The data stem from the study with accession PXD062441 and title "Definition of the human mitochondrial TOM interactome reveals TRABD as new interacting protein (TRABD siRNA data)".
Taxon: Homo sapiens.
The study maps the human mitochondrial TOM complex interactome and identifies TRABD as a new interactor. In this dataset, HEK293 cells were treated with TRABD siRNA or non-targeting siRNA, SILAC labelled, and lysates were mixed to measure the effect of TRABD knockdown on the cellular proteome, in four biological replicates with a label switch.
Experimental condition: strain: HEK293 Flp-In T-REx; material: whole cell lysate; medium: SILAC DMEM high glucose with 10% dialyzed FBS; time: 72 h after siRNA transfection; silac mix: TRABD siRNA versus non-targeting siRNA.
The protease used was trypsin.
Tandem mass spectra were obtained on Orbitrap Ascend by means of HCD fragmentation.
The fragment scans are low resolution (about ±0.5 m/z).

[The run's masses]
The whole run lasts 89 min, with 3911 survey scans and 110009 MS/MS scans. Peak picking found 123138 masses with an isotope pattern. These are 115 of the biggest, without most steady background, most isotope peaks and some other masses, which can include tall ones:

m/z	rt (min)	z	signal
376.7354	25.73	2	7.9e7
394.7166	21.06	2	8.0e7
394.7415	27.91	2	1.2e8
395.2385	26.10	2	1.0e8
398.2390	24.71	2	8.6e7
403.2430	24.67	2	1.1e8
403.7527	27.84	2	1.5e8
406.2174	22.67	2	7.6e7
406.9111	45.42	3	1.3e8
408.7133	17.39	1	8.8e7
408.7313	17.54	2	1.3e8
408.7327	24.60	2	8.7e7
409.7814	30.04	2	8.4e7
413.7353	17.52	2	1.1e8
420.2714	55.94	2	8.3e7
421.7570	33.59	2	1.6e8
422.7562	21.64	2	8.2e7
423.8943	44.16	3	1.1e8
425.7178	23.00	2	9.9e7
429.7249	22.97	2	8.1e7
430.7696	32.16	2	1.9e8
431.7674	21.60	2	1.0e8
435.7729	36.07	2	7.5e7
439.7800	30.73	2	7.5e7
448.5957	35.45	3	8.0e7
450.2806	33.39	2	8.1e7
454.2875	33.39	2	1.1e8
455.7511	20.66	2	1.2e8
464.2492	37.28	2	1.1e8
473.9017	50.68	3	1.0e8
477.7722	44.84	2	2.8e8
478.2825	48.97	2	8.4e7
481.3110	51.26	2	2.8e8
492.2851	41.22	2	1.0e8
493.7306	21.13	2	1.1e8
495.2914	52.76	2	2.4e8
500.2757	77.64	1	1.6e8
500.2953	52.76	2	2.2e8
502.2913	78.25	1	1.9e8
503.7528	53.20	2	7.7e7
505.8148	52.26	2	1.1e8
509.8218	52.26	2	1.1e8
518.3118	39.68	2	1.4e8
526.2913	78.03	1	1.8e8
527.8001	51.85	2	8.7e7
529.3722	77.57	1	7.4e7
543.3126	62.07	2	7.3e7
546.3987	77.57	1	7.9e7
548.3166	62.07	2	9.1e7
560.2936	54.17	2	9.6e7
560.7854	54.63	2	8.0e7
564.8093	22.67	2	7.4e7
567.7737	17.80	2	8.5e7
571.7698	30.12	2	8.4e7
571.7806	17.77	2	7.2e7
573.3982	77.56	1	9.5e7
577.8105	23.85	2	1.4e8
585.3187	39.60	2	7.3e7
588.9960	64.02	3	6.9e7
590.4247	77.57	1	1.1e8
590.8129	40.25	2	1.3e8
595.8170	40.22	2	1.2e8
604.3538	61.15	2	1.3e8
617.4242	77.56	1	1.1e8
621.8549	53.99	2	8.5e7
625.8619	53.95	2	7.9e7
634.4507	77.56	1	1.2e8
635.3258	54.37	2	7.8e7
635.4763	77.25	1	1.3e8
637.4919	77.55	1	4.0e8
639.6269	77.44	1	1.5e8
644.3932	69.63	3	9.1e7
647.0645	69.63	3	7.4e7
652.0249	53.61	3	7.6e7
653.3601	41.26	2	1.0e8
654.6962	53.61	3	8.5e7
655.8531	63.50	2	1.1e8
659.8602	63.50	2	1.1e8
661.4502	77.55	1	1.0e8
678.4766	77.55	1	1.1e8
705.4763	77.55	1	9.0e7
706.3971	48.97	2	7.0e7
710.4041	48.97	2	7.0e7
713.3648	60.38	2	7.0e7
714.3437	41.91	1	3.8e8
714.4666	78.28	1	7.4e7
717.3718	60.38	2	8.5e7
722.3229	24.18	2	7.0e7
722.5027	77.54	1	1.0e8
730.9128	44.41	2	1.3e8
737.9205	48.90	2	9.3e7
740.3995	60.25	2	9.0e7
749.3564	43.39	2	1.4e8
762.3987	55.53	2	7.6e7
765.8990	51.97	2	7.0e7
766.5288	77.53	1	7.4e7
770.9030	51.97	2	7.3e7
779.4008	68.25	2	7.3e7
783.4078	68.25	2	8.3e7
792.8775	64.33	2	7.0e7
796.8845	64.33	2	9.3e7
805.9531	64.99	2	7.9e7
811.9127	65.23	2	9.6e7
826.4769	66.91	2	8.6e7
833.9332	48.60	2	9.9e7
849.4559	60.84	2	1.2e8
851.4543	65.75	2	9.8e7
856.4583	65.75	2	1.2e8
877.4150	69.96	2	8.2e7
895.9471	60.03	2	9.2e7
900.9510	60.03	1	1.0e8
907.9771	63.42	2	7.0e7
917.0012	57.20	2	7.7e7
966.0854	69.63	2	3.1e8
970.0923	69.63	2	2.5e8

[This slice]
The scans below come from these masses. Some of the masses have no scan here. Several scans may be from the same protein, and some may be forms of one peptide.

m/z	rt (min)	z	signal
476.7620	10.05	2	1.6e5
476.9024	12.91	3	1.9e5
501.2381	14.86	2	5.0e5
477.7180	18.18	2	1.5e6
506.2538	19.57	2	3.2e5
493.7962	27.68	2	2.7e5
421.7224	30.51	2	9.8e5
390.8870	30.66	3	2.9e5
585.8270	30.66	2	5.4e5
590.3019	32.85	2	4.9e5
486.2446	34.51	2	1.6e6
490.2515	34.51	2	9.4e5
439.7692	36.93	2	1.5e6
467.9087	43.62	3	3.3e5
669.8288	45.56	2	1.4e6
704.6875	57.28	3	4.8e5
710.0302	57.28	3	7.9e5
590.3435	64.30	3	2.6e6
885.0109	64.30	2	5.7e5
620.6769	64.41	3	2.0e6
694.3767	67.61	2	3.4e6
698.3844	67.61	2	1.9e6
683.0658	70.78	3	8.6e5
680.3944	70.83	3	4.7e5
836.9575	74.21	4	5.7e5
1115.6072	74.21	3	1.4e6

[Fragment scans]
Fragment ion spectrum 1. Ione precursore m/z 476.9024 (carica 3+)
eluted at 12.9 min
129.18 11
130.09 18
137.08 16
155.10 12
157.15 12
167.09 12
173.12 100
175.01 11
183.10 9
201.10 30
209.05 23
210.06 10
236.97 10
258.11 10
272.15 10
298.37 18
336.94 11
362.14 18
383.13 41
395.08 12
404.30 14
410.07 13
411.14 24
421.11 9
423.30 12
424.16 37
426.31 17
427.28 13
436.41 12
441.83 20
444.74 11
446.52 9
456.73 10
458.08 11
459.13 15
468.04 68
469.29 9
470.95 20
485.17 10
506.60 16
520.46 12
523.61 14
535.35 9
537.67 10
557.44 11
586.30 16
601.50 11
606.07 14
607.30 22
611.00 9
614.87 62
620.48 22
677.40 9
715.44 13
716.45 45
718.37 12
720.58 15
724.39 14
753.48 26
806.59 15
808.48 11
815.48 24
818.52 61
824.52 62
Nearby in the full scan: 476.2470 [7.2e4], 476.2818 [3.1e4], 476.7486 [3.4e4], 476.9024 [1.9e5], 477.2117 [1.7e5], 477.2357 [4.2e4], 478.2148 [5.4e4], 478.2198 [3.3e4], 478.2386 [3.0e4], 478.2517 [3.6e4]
Sequences that fit:
1. SLSEGHPTAQHEK[Label:13C(6)15N(2)] [confident, 98%]
Source protein: Very long-chain specific acyl-CoA dehydrogenase, mitochondrial (ACADVL, P49748)
Peaks accounted for:
155.10	y1
421.11	y3
620.48	y5
818.52	y7
410.07	y7^2
614.87	y11^2
201.10	b2
173.12	a2

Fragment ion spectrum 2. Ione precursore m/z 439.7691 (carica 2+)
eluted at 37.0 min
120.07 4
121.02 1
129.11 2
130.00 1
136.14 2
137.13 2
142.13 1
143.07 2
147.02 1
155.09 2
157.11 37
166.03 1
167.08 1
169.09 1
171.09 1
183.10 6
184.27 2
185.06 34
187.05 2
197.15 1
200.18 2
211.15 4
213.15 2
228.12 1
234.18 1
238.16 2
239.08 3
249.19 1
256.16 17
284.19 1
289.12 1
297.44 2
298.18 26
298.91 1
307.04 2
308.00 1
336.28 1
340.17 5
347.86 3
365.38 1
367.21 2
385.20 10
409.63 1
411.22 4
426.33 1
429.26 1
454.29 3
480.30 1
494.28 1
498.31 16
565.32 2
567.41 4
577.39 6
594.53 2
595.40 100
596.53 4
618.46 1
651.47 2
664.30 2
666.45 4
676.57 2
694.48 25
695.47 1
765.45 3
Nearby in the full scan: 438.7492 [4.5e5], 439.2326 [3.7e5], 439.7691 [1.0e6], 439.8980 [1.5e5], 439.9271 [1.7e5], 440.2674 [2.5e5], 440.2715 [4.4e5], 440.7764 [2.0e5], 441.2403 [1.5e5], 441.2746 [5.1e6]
Sequences that fit:
1. AIVPLEAR[Label:13C(6)15N(4)] [confident, 99%]
Source protein: Transcription elongation regulator 1 (TCERG1, O14776)
Peaks accounted for:
385.20	y3
498.31	y4
595.40	y5
298.18	y5^2
347.86	y6^2
239.08	y2-NH3
367.21	y3-H2O
577.39	y5-H2O
157.11	a2
666.45	a7
185.06	y1 or b2
256.16	y2 or a3
694.48	y6 or b7
596.53	y5 isotope

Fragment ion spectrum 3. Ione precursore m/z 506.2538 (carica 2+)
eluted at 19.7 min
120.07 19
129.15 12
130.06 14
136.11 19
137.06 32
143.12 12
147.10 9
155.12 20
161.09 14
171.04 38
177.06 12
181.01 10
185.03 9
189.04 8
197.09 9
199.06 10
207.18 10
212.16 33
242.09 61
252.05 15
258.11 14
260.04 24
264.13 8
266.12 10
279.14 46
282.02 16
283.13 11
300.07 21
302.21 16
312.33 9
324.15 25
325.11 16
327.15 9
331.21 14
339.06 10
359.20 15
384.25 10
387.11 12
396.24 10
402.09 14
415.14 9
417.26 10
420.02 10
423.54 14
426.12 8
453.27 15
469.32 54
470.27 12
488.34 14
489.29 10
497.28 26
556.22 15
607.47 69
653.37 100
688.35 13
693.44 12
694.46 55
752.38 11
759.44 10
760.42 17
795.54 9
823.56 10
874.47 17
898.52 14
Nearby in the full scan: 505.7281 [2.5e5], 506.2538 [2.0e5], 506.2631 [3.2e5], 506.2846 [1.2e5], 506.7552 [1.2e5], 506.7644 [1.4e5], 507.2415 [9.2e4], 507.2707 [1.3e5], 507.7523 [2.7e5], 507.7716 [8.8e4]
Sequences that fit:
1. TSAVPSPC[Carbamidomethyl]GK[Label:13C(6)15N(2)] [confident, 99%]
Source protein: Very long-chain specific acyl-CoA dehydrogenase, mitochondrial (ACADVL, P49748)
Peaks accounted for:
155.12	y1
212.16	y2
469.32	y4
556.22	y5
653.37	y6
327.15	y6^2
752.38	y7
823.56	y8
189.04	b2
260.04	b3
359.20	b4
137.06	y1-H2O
171.04	b2-H2O
242.09	b3-H2O
161.09	a2
331.21	a4
497.28	p-H2O^2
470.27	y4 isotope

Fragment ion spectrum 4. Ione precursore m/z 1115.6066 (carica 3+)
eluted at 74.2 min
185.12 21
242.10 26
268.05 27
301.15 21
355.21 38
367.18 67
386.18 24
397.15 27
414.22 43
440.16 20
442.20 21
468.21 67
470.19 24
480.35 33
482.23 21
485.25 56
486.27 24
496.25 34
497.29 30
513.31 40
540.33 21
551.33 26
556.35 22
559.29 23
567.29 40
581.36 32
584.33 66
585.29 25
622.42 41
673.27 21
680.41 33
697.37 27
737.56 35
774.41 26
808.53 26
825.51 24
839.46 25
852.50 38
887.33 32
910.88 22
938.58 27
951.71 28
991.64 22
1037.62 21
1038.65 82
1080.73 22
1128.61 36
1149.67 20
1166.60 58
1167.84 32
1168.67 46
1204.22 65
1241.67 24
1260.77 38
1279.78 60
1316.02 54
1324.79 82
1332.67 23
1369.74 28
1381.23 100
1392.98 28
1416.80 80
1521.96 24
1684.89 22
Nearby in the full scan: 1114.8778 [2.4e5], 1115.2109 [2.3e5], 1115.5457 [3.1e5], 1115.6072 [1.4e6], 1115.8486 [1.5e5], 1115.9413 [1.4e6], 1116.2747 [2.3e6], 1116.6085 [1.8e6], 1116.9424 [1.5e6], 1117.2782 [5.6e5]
Sequences that fit:
1. VADNLAIQLAAVTEDK[Label:13C(6)15N(2)]YEILQSVDDAAIVIK[Label:13C(6)15N(2)] [confident, 99%]
Source protein: Interleukin enhancer-binding factor 3 (ILF3, Q12906)
Peaks accounted for:
367.18	y3
480.35	y4
551.33	y5
622.42	y6
737.56	y7
852.50	y8
951.71	y9
1038.65	y10
1166.60	y11
1279.78	y12
1392.98	y13
1521.96	y14
1684.89	y15
910.88	y16^2
1168.67	y21^2
1204.22	y22^2
1260.77	y23^2
1324.79	y24^2
1381.23	y25^2
1416.80	y26^2
513.31	b5
584.33	b6
697.37	b7
825.51	b8
938.58	b9
1080.73	b11
1149.67	y11-NH3
496.25	b5-NH3
567.29	b6-NH3
680.41	b7-NH3
808.53	b8-NH3
991.64	b10-H2O
556.35	a6
268.05	b3-H2O or y2
585.29	b6 isotope

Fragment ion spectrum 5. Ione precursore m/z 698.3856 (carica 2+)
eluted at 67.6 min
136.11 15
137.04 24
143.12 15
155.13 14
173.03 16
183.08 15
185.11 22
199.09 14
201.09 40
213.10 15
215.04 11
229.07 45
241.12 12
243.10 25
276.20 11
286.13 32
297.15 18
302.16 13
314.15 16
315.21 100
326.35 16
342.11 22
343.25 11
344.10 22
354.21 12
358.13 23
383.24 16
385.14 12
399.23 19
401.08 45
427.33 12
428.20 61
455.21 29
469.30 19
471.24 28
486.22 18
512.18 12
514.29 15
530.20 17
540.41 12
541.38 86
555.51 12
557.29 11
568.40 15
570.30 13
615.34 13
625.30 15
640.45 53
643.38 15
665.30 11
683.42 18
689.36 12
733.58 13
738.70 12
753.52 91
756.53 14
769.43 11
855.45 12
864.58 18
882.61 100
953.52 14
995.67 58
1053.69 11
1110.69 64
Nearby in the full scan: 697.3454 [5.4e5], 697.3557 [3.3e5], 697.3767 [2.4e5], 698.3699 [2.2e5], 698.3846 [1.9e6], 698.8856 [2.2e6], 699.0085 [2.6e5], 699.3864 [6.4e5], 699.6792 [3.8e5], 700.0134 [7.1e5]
Sequences that fit:
1. GDLDLELVLLC[Carbamidomethyl]K[Label:13C(6)15N(2)] [confident, 99%]
Source protein: Interleukin enhancer-binding factor 3 (ILF3, Q12906)
Peaks accounted for:
315.21	y2
428.20	y3
541.38	y4
640.45	y5
753.52	y6
882.61	y7
995.67	y8
1110.69	y9
173.03	b2
286.13	b3
401.08	b4
514.29	b5
643.38	b6
756.53	b7
855.45	b8
297.15	y2-H2O
864.58	y7-H2O
383.24	b4-H2O
625.30	b6-H2O
486.22	a5
615.34	a6
1053.69	a10
155.13	y1 or b2-H2O
689.36	p-H2O^2

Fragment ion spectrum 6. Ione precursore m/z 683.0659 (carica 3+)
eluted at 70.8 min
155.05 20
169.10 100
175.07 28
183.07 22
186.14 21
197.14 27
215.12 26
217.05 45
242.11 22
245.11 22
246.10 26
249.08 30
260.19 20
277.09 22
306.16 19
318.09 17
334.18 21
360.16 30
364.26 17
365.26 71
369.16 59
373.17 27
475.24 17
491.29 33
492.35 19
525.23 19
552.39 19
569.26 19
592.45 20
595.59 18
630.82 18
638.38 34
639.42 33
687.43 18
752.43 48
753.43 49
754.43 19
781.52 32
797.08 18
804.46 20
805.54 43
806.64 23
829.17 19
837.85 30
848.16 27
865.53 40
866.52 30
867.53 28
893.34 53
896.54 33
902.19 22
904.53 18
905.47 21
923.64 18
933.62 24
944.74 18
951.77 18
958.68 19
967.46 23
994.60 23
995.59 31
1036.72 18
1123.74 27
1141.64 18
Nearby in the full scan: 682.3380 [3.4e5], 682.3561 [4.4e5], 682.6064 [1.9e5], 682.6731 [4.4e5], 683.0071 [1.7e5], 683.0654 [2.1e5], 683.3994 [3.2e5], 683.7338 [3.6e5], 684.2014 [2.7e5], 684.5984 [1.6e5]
Sequences that fit:
1. LMQITSLHSLNAFLLPIK[Label:13C(6)15N(2)] [confident, 99%]
Source protein: GMP synthase [glutamine-hydrolyzing] (GMPS, P49915)
Peaks accounted for:
155.05	y1
365.26	y3
923.64	y8
1036.72	y9
1123.74	y10
630.82	y11^2
687.43	y12^2
781.52	y14^2
837.85	y15^2
902.19	y16^2
967.46	y17^2
245.11	b2
373.17	b3
905.47	y8-H2O
829.17	y15-H2O^2
569.26	b5-H2O
217.05	a2

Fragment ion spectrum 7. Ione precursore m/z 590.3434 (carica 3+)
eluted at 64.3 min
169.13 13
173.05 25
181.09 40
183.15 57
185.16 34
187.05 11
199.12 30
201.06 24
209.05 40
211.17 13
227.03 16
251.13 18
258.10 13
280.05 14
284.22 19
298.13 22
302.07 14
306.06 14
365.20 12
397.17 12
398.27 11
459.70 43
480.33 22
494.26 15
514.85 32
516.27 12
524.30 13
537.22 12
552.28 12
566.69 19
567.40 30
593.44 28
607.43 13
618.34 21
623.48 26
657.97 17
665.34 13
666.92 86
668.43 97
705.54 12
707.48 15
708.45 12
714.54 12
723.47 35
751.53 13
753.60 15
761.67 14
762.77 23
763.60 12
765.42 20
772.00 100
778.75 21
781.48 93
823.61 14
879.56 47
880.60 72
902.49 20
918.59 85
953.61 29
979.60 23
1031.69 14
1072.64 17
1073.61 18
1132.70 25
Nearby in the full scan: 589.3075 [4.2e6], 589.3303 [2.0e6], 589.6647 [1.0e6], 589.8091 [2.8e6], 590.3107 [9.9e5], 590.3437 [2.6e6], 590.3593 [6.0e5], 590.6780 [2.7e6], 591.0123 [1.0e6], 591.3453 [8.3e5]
Sequences that fit:
1. EPPLSLTIHLTSPVVR[Label:13C(6)15N(4)] [confident, 99%]
Source protein: Interleukin enhancer-binding factor 3 (ILF3, Q12906)
Peaks accounted for:
185.16	y1
284.22	y2
480.33	y4
567.40	y5
668.43	y6
781.48	y7
918.59	y8
459.70	y8^2
1031.69	y9
516.27	y9^2
1132.70	y10
623.48	y11^2
666.92	y12^2
723.47	y13^2
772.00	y14^2
227.03	b2
524.30	b5
209.05	b2-H2O
199.12	a2

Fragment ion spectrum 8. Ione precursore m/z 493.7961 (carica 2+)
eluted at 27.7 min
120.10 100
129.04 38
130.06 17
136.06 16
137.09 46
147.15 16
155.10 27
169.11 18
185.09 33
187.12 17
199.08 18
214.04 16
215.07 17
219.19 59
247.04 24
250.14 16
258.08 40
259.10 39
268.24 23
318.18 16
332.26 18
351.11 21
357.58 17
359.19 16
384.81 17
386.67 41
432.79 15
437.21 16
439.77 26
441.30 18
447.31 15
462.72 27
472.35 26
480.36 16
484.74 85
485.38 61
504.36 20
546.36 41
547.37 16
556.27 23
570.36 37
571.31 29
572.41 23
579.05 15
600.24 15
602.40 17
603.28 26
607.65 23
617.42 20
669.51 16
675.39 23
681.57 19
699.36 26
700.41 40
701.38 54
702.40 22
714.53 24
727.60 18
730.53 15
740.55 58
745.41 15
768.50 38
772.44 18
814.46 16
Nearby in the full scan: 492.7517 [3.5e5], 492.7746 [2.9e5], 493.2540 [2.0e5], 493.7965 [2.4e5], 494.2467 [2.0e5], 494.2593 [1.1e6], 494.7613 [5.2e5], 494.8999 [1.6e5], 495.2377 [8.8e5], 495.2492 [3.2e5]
Sequences that fit:
1. QGSPIHVLK[Label:13C(6)15N(2)] [fairly confident, 85%]
2. LTAVVQDLK [doubtful, 5%]
Source protein: Angio-associated migratory cell protein (AAMP, Q13685)
Fragments explained for the first candidate:
155.10	y1
268.24	y2
504.36	y4
617.42	y5
714.53	y6
137.09	y1-H2O
250.14	y2-H2O
169.11	b2-NH3
602.40	b6-H2O
603.28	b6-NH3
701.38	b7-H2O
814.46	b8-H2O
484.74	p-H2O^2

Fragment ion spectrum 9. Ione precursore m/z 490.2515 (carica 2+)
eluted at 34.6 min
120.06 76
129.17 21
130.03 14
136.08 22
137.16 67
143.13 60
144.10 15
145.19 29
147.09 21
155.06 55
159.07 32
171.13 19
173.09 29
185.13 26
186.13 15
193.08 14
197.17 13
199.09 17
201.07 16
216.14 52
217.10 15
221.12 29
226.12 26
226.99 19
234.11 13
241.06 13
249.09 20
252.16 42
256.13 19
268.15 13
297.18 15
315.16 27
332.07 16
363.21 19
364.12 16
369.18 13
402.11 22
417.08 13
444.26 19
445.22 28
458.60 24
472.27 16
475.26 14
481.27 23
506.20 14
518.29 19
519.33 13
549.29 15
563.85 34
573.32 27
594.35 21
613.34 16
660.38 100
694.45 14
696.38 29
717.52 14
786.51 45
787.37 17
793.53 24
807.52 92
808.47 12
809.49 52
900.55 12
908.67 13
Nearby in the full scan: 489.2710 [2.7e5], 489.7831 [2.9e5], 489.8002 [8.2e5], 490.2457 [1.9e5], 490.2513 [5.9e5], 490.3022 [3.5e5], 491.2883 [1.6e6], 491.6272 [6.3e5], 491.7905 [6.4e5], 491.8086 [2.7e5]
Sequences that fit:
1. ATFSEFAAK[Label:13C(6)15N(2)] [confident, 99%]
Source protein: Transcription elongation regulator 1 (TCERG1, O14776)
Peaks accounted for:
226.12	y2
297.18	y3
444.26	y4
573.32	y5
660.38	y6
807.52	y7
173.09	b2
137.16	y1-H2O
518.29	b5-H2O
145.19	a2
155.06	y1 or b2-H2O
481.27	p-H2O^2
120.06	imm. F
808.47	y7 isotope

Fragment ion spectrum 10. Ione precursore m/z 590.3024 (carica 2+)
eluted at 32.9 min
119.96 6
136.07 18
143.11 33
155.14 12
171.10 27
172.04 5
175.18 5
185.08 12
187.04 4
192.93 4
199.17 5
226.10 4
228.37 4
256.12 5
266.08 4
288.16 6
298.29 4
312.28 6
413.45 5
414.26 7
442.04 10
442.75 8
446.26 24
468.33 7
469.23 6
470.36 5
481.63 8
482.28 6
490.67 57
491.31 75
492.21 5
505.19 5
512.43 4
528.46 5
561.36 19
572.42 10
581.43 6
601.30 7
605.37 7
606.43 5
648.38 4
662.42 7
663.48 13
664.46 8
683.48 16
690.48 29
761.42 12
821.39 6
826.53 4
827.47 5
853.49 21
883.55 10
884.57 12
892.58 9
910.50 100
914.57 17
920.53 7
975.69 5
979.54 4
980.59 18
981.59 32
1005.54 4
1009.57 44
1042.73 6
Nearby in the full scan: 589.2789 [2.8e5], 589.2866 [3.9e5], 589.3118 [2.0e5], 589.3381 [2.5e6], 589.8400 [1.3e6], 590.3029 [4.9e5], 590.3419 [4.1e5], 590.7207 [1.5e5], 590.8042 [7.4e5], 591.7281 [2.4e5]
Sequences that fit:
1. AVVGYEDGTIR [confident, 99%]
Source protein: Angio-associated migratory cell protein (AAMP, Q13685)
Peaks accounted for:
175.18	y1
288.16	y2
446.26	y4
561.36	y5
690.48	y6
853.49	y7
910.50	y8
1009.57	y9
171.10	b2
1005.54	b10
601.30	b6-H2O
143.11	a2
892.58	b9 or y8-H2O
581.43	p-H2O^2
136.07	imm. Y

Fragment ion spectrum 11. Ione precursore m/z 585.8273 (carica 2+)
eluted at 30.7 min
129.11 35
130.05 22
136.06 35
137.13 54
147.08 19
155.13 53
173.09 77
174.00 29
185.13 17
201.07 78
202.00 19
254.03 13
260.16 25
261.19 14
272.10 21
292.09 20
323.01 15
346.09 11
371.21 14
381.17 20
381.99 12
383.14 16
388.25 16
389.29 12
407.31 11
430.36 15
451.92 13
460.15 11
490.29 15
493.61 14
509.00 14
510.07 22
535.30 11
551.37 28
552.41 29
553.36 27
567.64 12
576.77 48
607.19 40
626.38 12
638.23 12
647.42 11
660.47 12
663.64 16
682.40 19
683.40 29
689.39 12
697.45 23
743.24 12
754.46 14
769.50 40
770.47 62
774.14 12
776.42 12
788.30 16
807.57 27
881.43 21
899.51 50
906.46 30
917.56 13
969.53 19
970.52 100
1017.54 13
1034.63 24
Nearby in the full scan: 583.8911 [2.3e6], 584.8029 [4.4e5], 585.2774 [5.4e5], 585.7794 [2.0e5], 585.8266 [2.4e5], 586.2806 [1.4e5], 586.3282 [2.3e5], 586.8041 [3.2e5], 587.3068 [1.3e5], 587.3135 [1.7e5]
Sequences that fit:
1. K[Label:13C(6)15N(2)]QVFDQYVK[Label:13C(6)15N(2)] [confident, 99%]
Source protein: Transcription elongation regulator 1 (TCERG1, O14776)
Peaks accounted for:
155.13	y1
254.03	y2
660.47	y5
807.57	y6
906.46	y7
1034.63	y8
626.38	b5
754.46	b6
917.56	b7
137.13	y1-H2O
1017.54	y8-NH3
899.51	b7-H2O
509.00	b8^2 or y8-H2O^2
576.77	p-H2O^2
136.06	imm. Y

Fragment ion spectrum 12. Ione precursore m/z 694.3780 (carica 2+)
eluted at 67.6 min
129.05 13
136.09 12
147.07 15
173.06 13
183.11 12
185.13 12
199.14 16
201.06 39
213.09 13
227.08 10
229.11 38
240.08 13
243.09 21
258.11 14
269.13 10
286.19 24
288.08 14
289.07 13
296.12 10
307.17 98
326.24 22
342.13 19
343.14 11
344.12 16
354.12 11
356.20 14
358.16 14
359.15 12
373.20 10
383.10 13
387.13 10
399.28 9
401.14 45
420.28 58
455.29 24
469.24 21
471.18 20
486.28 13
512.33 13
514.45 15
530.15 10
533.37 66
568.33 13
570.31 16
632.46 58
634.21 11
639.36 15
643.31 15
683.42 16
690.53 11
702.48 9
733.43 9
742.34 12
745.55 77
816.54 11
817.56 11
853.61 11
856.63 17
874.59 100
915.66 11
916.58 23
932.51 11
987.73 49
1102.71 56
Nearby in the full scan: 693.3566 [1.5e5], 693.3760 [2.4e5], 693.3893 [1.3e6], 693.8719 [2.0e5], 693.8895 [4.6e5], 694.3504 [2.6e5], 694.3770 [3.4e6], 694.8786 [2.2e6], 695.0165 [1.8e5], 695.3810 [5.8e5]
Compared with scan 5, the neutral mass is about 8.02 Da lighter. Recurring here: that scan's b2, b3, b4, b5 and b6. Shifted by that mass: scan 5's y2 to 307.17, y3 to 420.28, y4 to 533.37, y5 to 632.46, y6 to 745.55.
Sequences that fit:
1. GDLDLELVLLC[Carbamidomethyl]K [confident, 99%]
Source protein: Interleukin enhancer-binding factor 3 (ILF3, Q12906)
Peaks accounted for:
147.07	y1
307.17	y2
420.28	y3
533.37	y4
632.46	y5
745.55	y6
874.59	y7
987.73	y8
1102.71	y9
173.06	b2
286.19	b3
401.14	b4
514.45	b5
643.31	b6
373.20	a4
486.28	a5

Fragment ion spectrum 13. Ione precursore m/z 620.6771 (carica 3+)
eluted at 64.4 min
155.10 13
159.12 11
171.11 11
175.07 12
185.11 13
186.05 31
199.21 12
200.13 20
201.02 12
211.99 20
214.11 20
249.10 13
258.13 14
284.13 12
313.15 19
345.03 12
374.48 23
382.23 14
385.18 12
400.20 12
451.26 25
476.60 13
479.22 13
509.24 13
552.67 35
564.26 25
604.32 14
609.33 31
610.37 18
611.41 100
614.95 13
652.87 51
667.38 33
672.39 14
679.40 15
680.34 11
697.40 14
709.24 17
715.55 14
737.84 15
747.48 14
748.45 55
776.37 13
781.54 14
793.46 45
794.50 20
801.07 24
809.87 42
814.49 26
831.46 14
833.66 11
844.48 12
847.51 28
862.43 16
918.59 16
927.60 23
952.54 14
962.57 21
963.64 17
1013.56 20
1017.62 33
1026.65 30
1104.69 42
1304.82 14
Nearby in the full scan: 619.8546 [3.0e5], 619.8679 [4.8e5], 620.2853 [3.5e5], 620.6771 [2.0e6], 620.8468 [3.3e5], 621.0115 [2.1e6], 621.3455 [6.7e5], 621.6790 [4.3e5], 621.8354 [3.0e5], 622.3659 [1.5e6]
Sequences that fit:
1. AGLGSGLSLSGLVHPELSR[Label:13C(6)15N(4)] [confident, 99%]
Source protein: Very long-chain specific acyl-CoA dehydrogenase, mitochondrial (ACADVL, P49748)
Peaks accounted for:
185.11	y1
385.18	y3
611.41	y5
748.45	y6
847.51	y7
1017.62	y9
509.24	y9^2
1104.69	y10
552.67	y10^2
609.33	y11^2
1304.82	y12
652.87	y12^2
781.54	y15^2
809.87	y16^2
1013.56	b12
214.11	a3
614.95	p-H2O^3

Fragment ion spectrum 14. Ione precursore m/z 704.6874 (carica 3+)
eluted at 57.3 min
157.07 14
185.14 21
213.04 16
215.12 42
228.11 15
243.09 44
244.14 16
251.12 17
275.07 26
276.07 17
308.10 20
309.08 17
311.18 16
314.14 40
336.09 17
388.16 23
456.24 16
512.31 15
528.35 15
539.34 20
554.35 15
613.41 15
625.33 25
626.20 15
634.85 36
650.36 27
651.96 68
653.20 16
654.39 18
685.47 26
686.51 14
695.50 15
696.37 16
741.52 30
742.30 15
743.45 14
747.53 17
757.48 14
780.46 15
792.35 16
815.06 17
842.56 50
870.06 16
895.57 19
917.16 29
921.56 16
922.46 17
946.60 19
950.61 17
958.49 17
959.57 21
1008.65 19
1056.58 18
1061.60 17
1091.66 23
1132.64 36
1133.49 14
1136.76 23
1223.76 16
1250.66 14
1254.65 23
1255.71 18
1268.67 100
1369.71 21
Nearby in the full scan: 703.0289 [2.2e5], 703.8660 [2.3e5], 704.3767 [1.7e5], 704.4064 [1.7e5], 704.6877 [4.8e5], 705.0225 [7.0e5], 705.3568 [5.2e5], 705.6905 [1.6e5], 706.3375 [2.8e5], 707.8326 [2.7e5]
Sequences that fit:
1. LEIC[Carbamidomethyl]NLTPDTLTSDTYKK [confident, 99%]
Source protein: Calpain-2 catalytic subunit (CAPN2, P17655)
Peaks accounted for:
275.07	y2
539.34	y4
654.39	y5
741.52	y6
842.56	y7
1268.67	y11
634.85	y11^2
1369.71	y12
685.47	y12^2
243.09	b2
215.12	a2
1056.58	y9 or b9

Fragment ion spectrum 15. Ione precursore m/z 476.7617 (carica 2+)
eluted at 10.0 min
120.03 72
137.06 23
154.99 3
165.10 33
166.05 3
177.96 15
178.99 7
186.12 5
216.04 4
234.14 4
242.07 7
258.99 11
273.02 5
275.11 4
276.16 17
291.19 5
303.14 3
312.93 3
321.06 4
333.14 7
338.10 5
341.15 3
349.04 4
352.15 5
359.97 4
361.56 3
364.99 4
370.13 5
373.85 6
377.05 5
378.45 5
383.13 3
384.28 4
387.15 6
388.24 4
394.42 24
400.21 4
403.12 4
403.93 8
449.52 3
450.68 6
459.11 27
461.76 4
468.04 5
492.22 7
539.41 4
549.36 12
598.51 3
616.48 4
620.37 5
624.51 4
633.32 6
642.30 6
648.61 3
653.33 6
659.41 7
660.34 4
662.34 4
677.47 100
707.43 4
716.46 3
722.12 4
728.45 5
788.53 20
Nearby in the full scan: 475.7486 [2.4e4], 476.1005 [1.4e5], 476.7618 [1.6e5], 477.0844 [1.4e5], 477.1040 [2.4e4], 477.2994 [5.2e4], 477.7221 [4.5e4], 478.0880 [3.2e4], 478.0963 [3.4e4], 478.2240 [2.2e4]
Sequences that fit:
1. FQGAGSNK[Label:13C(6)15N(2)]K[Label:13C(6)15N(2)] [confident, 99%]
Source protein: Interleukin enhancer-binding factor 3 (ILF3, Q12906)
Peaks accounted for:
291.19	y2
492.22	y4
549.36	y5
620.37	y6
677.47	y7
276.16	b2
333.14	b3
662.34	b7
137.06	y1-H2O
659.41	y7-H2O
394.42	y8-H2O^2
258.99	b2-NH3

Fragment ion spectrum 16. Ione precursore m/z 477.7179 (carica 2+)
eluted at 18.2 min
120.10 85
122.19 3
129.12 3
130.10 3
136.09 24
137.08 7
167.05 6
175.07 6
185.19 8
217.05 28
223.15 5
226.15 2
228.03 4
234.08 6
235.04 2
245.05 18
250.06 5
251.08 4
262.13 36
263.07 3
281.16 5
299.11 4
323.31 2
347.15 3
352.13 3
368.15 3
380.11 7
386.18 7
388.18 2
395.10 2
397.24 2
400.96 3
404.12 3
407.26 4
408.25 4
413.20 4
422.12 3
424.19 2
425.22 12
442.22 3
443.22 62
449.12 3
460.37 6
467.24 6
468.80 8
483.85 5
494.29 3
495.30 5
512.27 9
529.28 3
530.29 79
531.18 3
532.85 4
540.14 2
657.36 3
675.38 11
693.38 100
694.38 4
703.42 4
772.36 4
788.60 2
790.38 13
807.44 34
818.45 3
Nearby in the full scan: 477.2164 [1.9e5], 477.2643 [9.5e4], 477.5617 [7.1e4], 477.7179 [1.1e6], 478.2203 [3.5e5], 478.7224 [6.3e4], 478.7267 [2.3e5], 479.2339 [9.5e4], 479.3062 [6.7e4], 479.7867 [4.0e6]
Sequences that fit:
1. FNYSGSGGR[Label:13C(6)15N(4)] [confident, 99%]
Source protein: Interleukin enhancer-binding factor 3 (ILF3, Q12906)
Peaks accounted for:
185.19	y1
299.11	y3
386.18	y4
443.22	y5
530.29	y6
693.38	y7
807.44	y8
262.13	b2
425.22	b3
512.27	b4
281.16	y3-H2O
675.38	y7-H2O
790.38	y8-NH3
245.05	b2-NH3
407.26	b3-H2O
408.25	b3-NH3
494.29	b4-H2O
495.30	b4-NH3
234.08	a2
397.24	a3
468.80	p-H2O^2
136.09	imm. Y
531.18	y6 isotope
694.38	y7 isotope

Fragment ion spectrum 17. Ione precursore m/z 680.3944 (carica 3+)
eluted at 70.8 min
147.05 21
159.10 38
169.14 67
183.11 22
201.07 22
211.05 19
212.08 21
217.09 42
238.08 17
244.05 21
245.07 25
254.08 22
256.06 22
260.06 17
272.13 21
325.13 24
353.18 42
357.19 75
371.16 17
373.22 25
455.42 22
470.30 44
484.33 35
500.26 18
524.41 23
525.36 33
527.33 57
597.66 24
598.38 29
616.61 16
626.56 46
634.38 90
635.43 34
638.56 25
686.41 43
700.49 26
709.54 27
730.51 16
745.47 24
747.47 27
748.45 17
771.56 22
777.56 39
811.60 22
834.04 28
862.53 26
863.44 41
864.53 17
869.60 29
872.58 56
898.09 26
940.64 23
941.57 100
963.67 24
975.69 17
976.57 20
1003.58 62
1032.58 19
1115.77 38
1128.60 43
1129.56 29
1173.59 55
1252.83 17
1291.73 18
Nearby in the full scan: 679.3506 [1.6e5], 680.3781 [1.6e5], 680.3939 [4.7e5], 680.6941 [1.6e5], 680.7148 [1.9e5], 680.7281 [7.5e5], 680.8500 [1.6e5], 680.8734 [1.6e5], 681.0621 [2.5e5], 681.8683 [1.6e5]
Against scan 6, this peptide measures about 8.01 Da lighter. Recurring here: that scan's b2 and b3. Shifted by that mass, divided by the ion's charge: scan 6's y1 to 147.05, y3 to 357.19, y10 to 1115.77, y11^2 to 626.56, y14^2 to 777.56.
Sequences that fit:
1. LMQITSLHSLNAFLLPIK [confident, 99%]
Source protein: GMP synthase [glutamine-hydrolyzing] (GMPS, P49915)
Peaks accounted for:
147.05	y1
260.06	y2
357.19	y3
470.30	y4
730.51	y6
1115.77	y10
1252.83	y11
626.56	y11^2
777.56	y14^2
834.04	y15^2
898.09	y16^2
963.67	y17^2
245.07	b2
373.22	b3
1291.73	b12-H2O
217.09	a2

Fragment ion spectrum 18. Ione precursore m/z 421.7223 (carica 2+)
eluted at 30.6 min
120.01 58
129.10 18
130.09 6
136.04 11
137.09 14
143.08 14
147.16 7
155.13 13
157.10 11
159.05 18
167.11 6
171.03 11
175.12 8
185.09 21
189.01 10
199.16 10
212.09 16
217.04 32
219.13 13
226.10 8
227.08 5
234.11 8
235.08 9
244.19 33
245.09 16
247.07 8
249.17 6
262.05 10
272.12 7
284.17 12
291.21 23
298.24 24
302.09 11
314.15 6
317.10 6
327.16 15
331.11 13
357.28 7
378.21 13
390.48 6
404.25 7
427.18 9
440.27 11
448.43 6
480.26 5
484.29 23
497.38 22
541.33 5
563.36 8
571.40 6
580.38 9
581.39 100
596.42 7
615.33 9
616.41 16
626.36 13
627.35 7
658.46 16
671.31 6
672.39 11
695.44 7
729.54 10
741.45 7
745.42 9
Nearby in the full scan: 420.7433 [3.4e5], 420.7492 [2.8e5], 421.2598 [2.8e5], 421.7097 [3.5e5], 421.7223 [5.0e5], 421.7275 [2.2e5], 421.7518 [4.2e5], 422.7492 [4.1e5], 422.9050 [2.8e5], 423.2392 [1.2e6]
Sequences that fit:
1. FNPGELR[Label:13C(6)15N(4)] [confident, 99%]
Source protein: Transcription elongation regulator 1 (TCERG1, O14776)
Peaks accounted for:
185.09	y1
298.24	y2
427.18	y3
484.29	y4
581.39	y5
291.21	y5^2
695.44	y6
262.05	b2
658.46	b6
167.11	y1-H2O
563.36	y5-H2O
244.19	b2-H2O
234.11	a2
331.11	a3

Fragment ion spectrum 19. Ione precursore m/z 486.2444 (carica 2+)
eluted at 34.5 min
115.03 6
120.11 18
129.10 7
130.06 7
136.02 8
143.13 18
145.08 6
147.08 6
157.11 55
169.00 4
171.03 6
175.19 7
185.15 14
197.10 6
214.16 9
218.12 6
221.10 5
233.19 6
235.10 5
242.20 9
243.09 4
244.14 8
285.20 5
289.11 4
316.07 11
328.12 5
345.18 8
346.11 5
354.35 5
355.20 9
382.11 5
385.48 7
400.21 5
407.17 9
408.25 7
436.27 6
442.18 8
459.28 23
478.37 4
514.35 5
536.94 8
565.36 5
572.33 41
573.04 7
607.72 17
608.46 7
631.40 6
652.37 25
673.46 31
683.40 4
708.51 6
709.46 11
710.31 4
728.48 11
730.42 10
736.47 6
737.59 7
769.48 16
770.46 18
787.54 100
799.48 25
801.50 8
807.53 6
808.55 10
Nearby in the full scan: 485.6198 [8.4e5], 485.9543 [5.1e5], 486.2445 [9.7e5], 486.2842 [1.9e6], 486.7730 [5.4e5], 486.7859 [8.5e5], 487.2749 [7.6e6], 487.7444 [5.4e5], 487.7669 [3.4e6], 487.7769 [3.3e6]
Against scan 9, this peptide measures about 8.01 Da lighter. Moved by the same mass: that scan's y2 to 218.12, y3 to 289.11, y4 to 436.27, y5 to 565.36, y6 to 652.37.
Sequences that fit:
1. ATFSEFAAK [fairly confident, 90%]
Source protein: Transcription elongation regulator 1 (TCERG1, O14776)
Peaks accounted for:
147.08	y1
218.12	y2
289.11	y3
436.27	y4
565.36	y5
652.37	y6
799.48	y7
407.17	b4
683.40	b6
129.10	y1-H2O
736.47	b7-H2O
807.53	b8-H2O
145.08	a2
120.11	imm. F

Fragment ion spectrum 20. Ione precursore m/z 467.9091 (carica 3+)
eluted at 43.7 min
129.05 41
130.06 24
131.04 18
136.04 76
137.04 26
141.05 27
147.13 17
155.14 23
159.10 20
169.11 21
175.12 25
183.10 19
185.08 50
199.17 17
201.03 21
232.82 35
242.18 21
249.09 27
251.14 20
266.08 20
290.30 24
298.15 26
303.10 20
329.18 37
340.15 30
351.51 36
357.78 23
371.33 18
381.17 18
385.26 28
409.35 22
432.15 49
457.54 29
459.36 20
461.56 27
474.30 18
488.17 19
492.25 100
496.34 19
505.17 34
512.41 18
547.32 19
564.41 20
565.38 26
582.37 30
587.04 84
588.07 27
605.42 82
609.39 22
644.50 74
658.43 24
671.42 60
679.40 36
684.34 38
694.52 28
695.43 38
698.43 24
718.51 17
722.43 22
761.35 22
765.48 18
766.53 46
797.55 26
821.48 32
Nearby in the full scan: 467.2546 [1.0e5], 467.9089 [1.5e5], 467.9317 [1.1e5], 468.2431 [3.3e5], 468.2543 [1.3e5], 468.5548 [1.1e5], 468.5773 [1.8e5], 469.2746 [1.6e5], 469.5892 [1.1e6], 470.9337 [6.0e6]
Sequences that fit:
1. VGDHQFLLYSGR[Label:13C(6)15N(4)] [confident, 99%]
Source protein: Uncharacterized protein KIAA2013 (KIAA2013, Q8IYS2)
Peaks accounted for:
185.08	y1
242.18	y2
329.18	y3
492.25	y4
605.42	y5
718.51	y6
684.34	b6
609.39	b11^2
129.05	a2
381.17	a4
136.04	imm. Y

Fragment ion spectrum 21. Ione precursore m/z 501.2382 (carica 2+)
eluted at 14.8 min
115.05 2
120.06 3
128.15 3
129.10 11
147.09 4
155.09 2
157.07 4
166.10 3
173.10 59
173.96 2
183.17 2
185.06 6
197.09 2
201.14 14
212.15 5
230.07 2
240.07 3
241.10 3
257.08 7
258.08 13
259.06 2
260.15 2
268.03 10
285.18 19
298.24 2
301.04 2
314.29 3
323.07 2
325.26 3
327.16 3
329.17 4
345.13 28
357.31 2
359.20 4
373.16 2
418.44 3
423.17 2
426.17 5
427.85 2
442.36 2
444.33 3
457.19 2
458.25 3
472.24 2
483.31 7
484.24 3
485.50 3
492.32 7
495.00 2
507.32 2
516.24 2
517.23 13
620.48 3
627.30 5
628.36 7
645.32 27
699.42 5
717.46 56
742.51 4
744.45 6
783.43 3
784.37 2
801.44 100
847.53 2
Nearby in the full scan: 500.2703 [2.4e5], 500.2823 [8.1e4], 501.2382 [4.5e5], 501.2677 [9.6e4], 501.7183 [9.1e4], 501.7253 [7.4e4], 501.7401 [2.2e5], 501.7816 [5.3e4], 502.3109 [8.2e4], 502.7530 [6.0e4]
Sequences that fit:
1. TVGVQGDC[Carbamidomethyl]R[Label:13C(6)15N(4)] [confident, 99%]
Source protein: GMP synthase [glutamine-hydrolyzing] (GMPS, P49915)
Peaks accounted for:
185.06	y1
345.13	y2
517.23	y4
645.32	y5
744.45	y6
801.44	y7
201.14	b2
258.08	b3
357.31	b4
327.16	y2-H2O
627.30	y5-H2O
783.43	y7-H2O
183.17	b2-H2O
240.07	b3-H2O
173.10	a2

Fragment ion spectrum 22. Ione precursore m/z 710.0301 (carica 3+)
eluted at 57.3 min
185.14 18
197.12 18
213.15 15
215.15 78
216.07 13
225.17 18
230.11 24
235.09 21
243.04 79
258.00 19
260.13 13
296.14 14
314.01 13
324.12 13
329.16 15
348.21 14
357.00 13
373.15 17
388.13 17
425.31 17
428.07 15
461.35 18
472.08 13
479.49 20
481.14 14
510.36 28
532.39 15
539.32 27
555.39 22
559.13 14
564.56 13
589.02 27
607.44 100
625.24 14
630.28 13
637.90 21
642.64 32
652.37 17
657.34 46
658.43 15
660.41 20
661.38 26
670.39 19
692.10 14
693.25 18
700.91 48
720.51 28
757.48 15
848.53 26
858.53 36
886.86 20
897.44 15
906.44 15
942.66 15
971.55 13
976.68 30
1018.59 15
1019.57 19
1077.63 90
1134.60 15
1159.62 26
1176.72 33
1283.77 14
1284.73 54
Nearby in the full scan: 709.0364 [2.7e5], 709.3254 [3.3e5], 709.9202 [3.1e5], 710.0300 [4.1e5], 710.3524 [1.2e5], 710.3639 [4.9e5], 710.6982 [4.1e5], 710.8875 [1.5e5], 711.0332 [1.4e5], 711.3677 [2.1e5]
Compared with scan 14, this peptide measures about 16.03 Da heavier. The peaks in common include scan 14's b2. Shifted by that mass: that scan's y4 to 555.39, y5 to 670.39, y6 to 757.48, y7 to 858.53, y11 to 1284.73.
Sequences that fit:
1. LEIC[Carbamidomethyl]NLTPDTLTSDTYK[Label:13C(6)15N(2)]K[Label:13C(6)15N(2)] [confident, 99%]
Source protein: Calpain-2 catalytic subunit (CAPN2, P17655)
Peaks accounted for:
555.39	y4
670.39	y5
757.48	y6
858.53	y7
971.55	y8
1284.73	y11
642.64	y11^2
886.86	y15^2
243.04	b2
630.28	b5
652.37	y5-H2O
225.17	b2-H2O
215.15	a2

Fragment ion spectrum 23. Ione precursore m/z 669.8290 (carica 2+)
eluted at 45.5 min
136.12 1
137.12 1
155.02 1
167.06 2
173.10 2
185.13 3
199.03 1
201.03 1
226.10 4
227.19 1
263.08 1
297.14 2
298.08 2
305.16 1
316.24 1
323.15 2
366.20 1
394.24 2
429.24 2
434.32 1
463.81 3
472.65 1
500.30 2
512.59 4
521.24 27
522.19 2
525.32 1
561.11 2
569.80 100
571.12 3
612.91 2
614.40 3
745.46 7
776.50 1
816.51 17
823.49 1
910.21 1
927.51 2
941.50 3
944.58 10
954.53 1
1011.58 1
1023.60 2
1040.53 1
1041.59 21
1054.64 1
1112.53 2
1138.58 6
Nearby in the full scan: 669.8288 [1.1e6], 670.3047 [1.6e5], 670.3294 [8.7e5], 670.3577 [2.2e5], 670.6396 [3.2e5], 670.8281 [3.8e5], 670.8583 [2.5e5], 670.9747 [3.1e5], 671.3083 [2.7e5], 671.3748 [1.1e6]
Sequences that fit:
1. AEPPQAMNALMR[Label:13C(6)15N(4)] [confident, 99%]
Source protein: Interleukin enhancer-binding factor 3 (ILF3, Q12906)
Peaks accounted for:
185.13	y1
316.24	y2
500.30	y4
614.40	y5
745.46	y6
816.51	y7
944.58	y8
1041.59	y9
521.24	y9^2
1138.58	y10
569.80	y10^2
173.10	a2

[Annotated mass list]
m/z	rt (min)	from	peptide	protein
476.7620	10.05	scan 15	FQGAGSNK[Label:13C(6)15N(2)]K[Label:13C(6)15N(2)]	ILF3
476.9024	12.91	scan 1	SLSEGHPTAQHEK[Label:13C(6)15N(2)]	ACADVL
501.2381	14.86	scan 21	TVGVQGDC[Carbamidomethyl]R[Label:13C(6)15N(4)]	GMPS
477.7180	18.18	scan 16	FNYSGSGGR[Label:13C(6)15N(4)]	ILF3
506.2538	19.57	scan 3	TSAVPSPC[Carbamidomethyl]GK[Label:13C(6)15N(2)]	ACADVL
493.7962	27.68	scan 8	QGSPIHVLK[Label:13C(6)15N(2)]	AAMP
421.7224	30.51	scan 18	FNPGELR[Label:13C(6)15N(4)]	TCERG1
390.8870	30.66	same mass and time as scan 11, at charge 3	K[Label:13C(6)15N(2)]QVFDQYVK[Label:13C(6)15N(2)]	TCERG1
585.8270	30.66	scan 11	K[Label:13C(6)15N(2)]QVFDQYVK[Label:13C(6)15N(2)]	TCERG1
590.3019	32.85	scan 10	AVVGYEDGTIR	AAMP
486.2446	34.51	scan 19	ATFSEFAAK	TCERG1
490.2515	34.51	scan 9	ATFSEFAAK[Label:13C(6)15N(2)]	TCERG1
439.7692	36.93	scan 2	AIVPLEAR[Label:13C(6)15N(4)]	TCERG1
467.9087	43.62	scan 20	VGDHQFLLYSGR[Label:13C(6)15N(4)]	KIAA2013
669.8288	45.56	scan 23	AEPPQAMNALMR[Label:13C(6)15N(4)]	ILF3
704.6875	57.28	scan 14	LEIC[Carbamidomethyl]NLTPDTLTSDTYKK	CAPN2
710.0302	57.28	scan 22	LEIC[Carbamidomethyl]NLTPDTLTSDTYK[Label:13C(6)15N(2)]K[Label:13C(6)15N(2)]	CAPN2
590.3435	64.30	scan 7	EPPLSLTIHLTSPVVR[Label:13C(6)15N(4)]	ILF3
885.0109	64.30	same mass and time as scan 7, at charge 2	EPPLSLTIHLTSPVVR[Label:13C(6)15N(4)]	ILF3
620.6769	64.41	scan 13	AGLGSGLSLSGLVHPELSR[Label:13C(6)15N(4)]	ACADVL
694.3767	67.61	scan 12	GDLDLELVLLC[Carbamidomethyl]K	ILF3
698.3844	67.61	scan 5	GDLDLELVLLC[Carbamidomethyl]K[Label:13C(6)15N(2)]	ILF3
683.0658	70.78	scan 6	LMQITSLHSLNAFLLPIK[Label:13C(6)15N(2)]	GMPS
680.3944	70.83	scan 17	LMQITSLHSLNAFLLPIK	GMPS
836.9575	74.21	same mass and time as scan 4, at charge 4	VADNLAIQLAAVTEDK[Label:13C(6)15N(2)]YEILQSVDDAAIVIK[Label:13C(6)15N(2)]	ILF3
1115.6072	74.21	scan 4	VADNLAIQLAAVTEDK[Label:13C(6)15N(2)]YEILQSVDDAAIVIK[Label:13C(6)15N(2)]	ILF3

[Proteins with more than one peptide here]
- Scans 1, 3 and 13: 3 peptides of Very long-chain specific acyl-CoA dehydrogenase, mitochondrial (ACADVL, P49748). These scans cover residues 230-239, 513-531 and 588-600 of its 655 residues.
- Scans 2, 9, 11, 18 and 19: 4 peptides of Transcription elongation regulator 1 (TCERG1, O14776). These scans cover residues 14-20, 655-662, 703-711 and 745-753 of its 1098 residues.
- Scans 4, 5, 7, 12, 15, 16 and 23: 6 peptides of Interleukin enhancer-binding factor 3 (ILF3, Q12906). These scans cover residues 106-117, 128-158, 162-177, 397-408, 566-574 and 807-815 of its 894 residues.
- Scans 6, 17 and 21: 2 peptides of GMP synthase [glutamine-hydrolyzing] (GMPS, P49915). These scans cover residues 498-524 of its 693 residues.
- Scans 8 and 10: 2 peptides of Angio-associated migratory cell protein (AAMP, Q13685). These scans cover residues 230-240 and 246-254 of its 434 residues.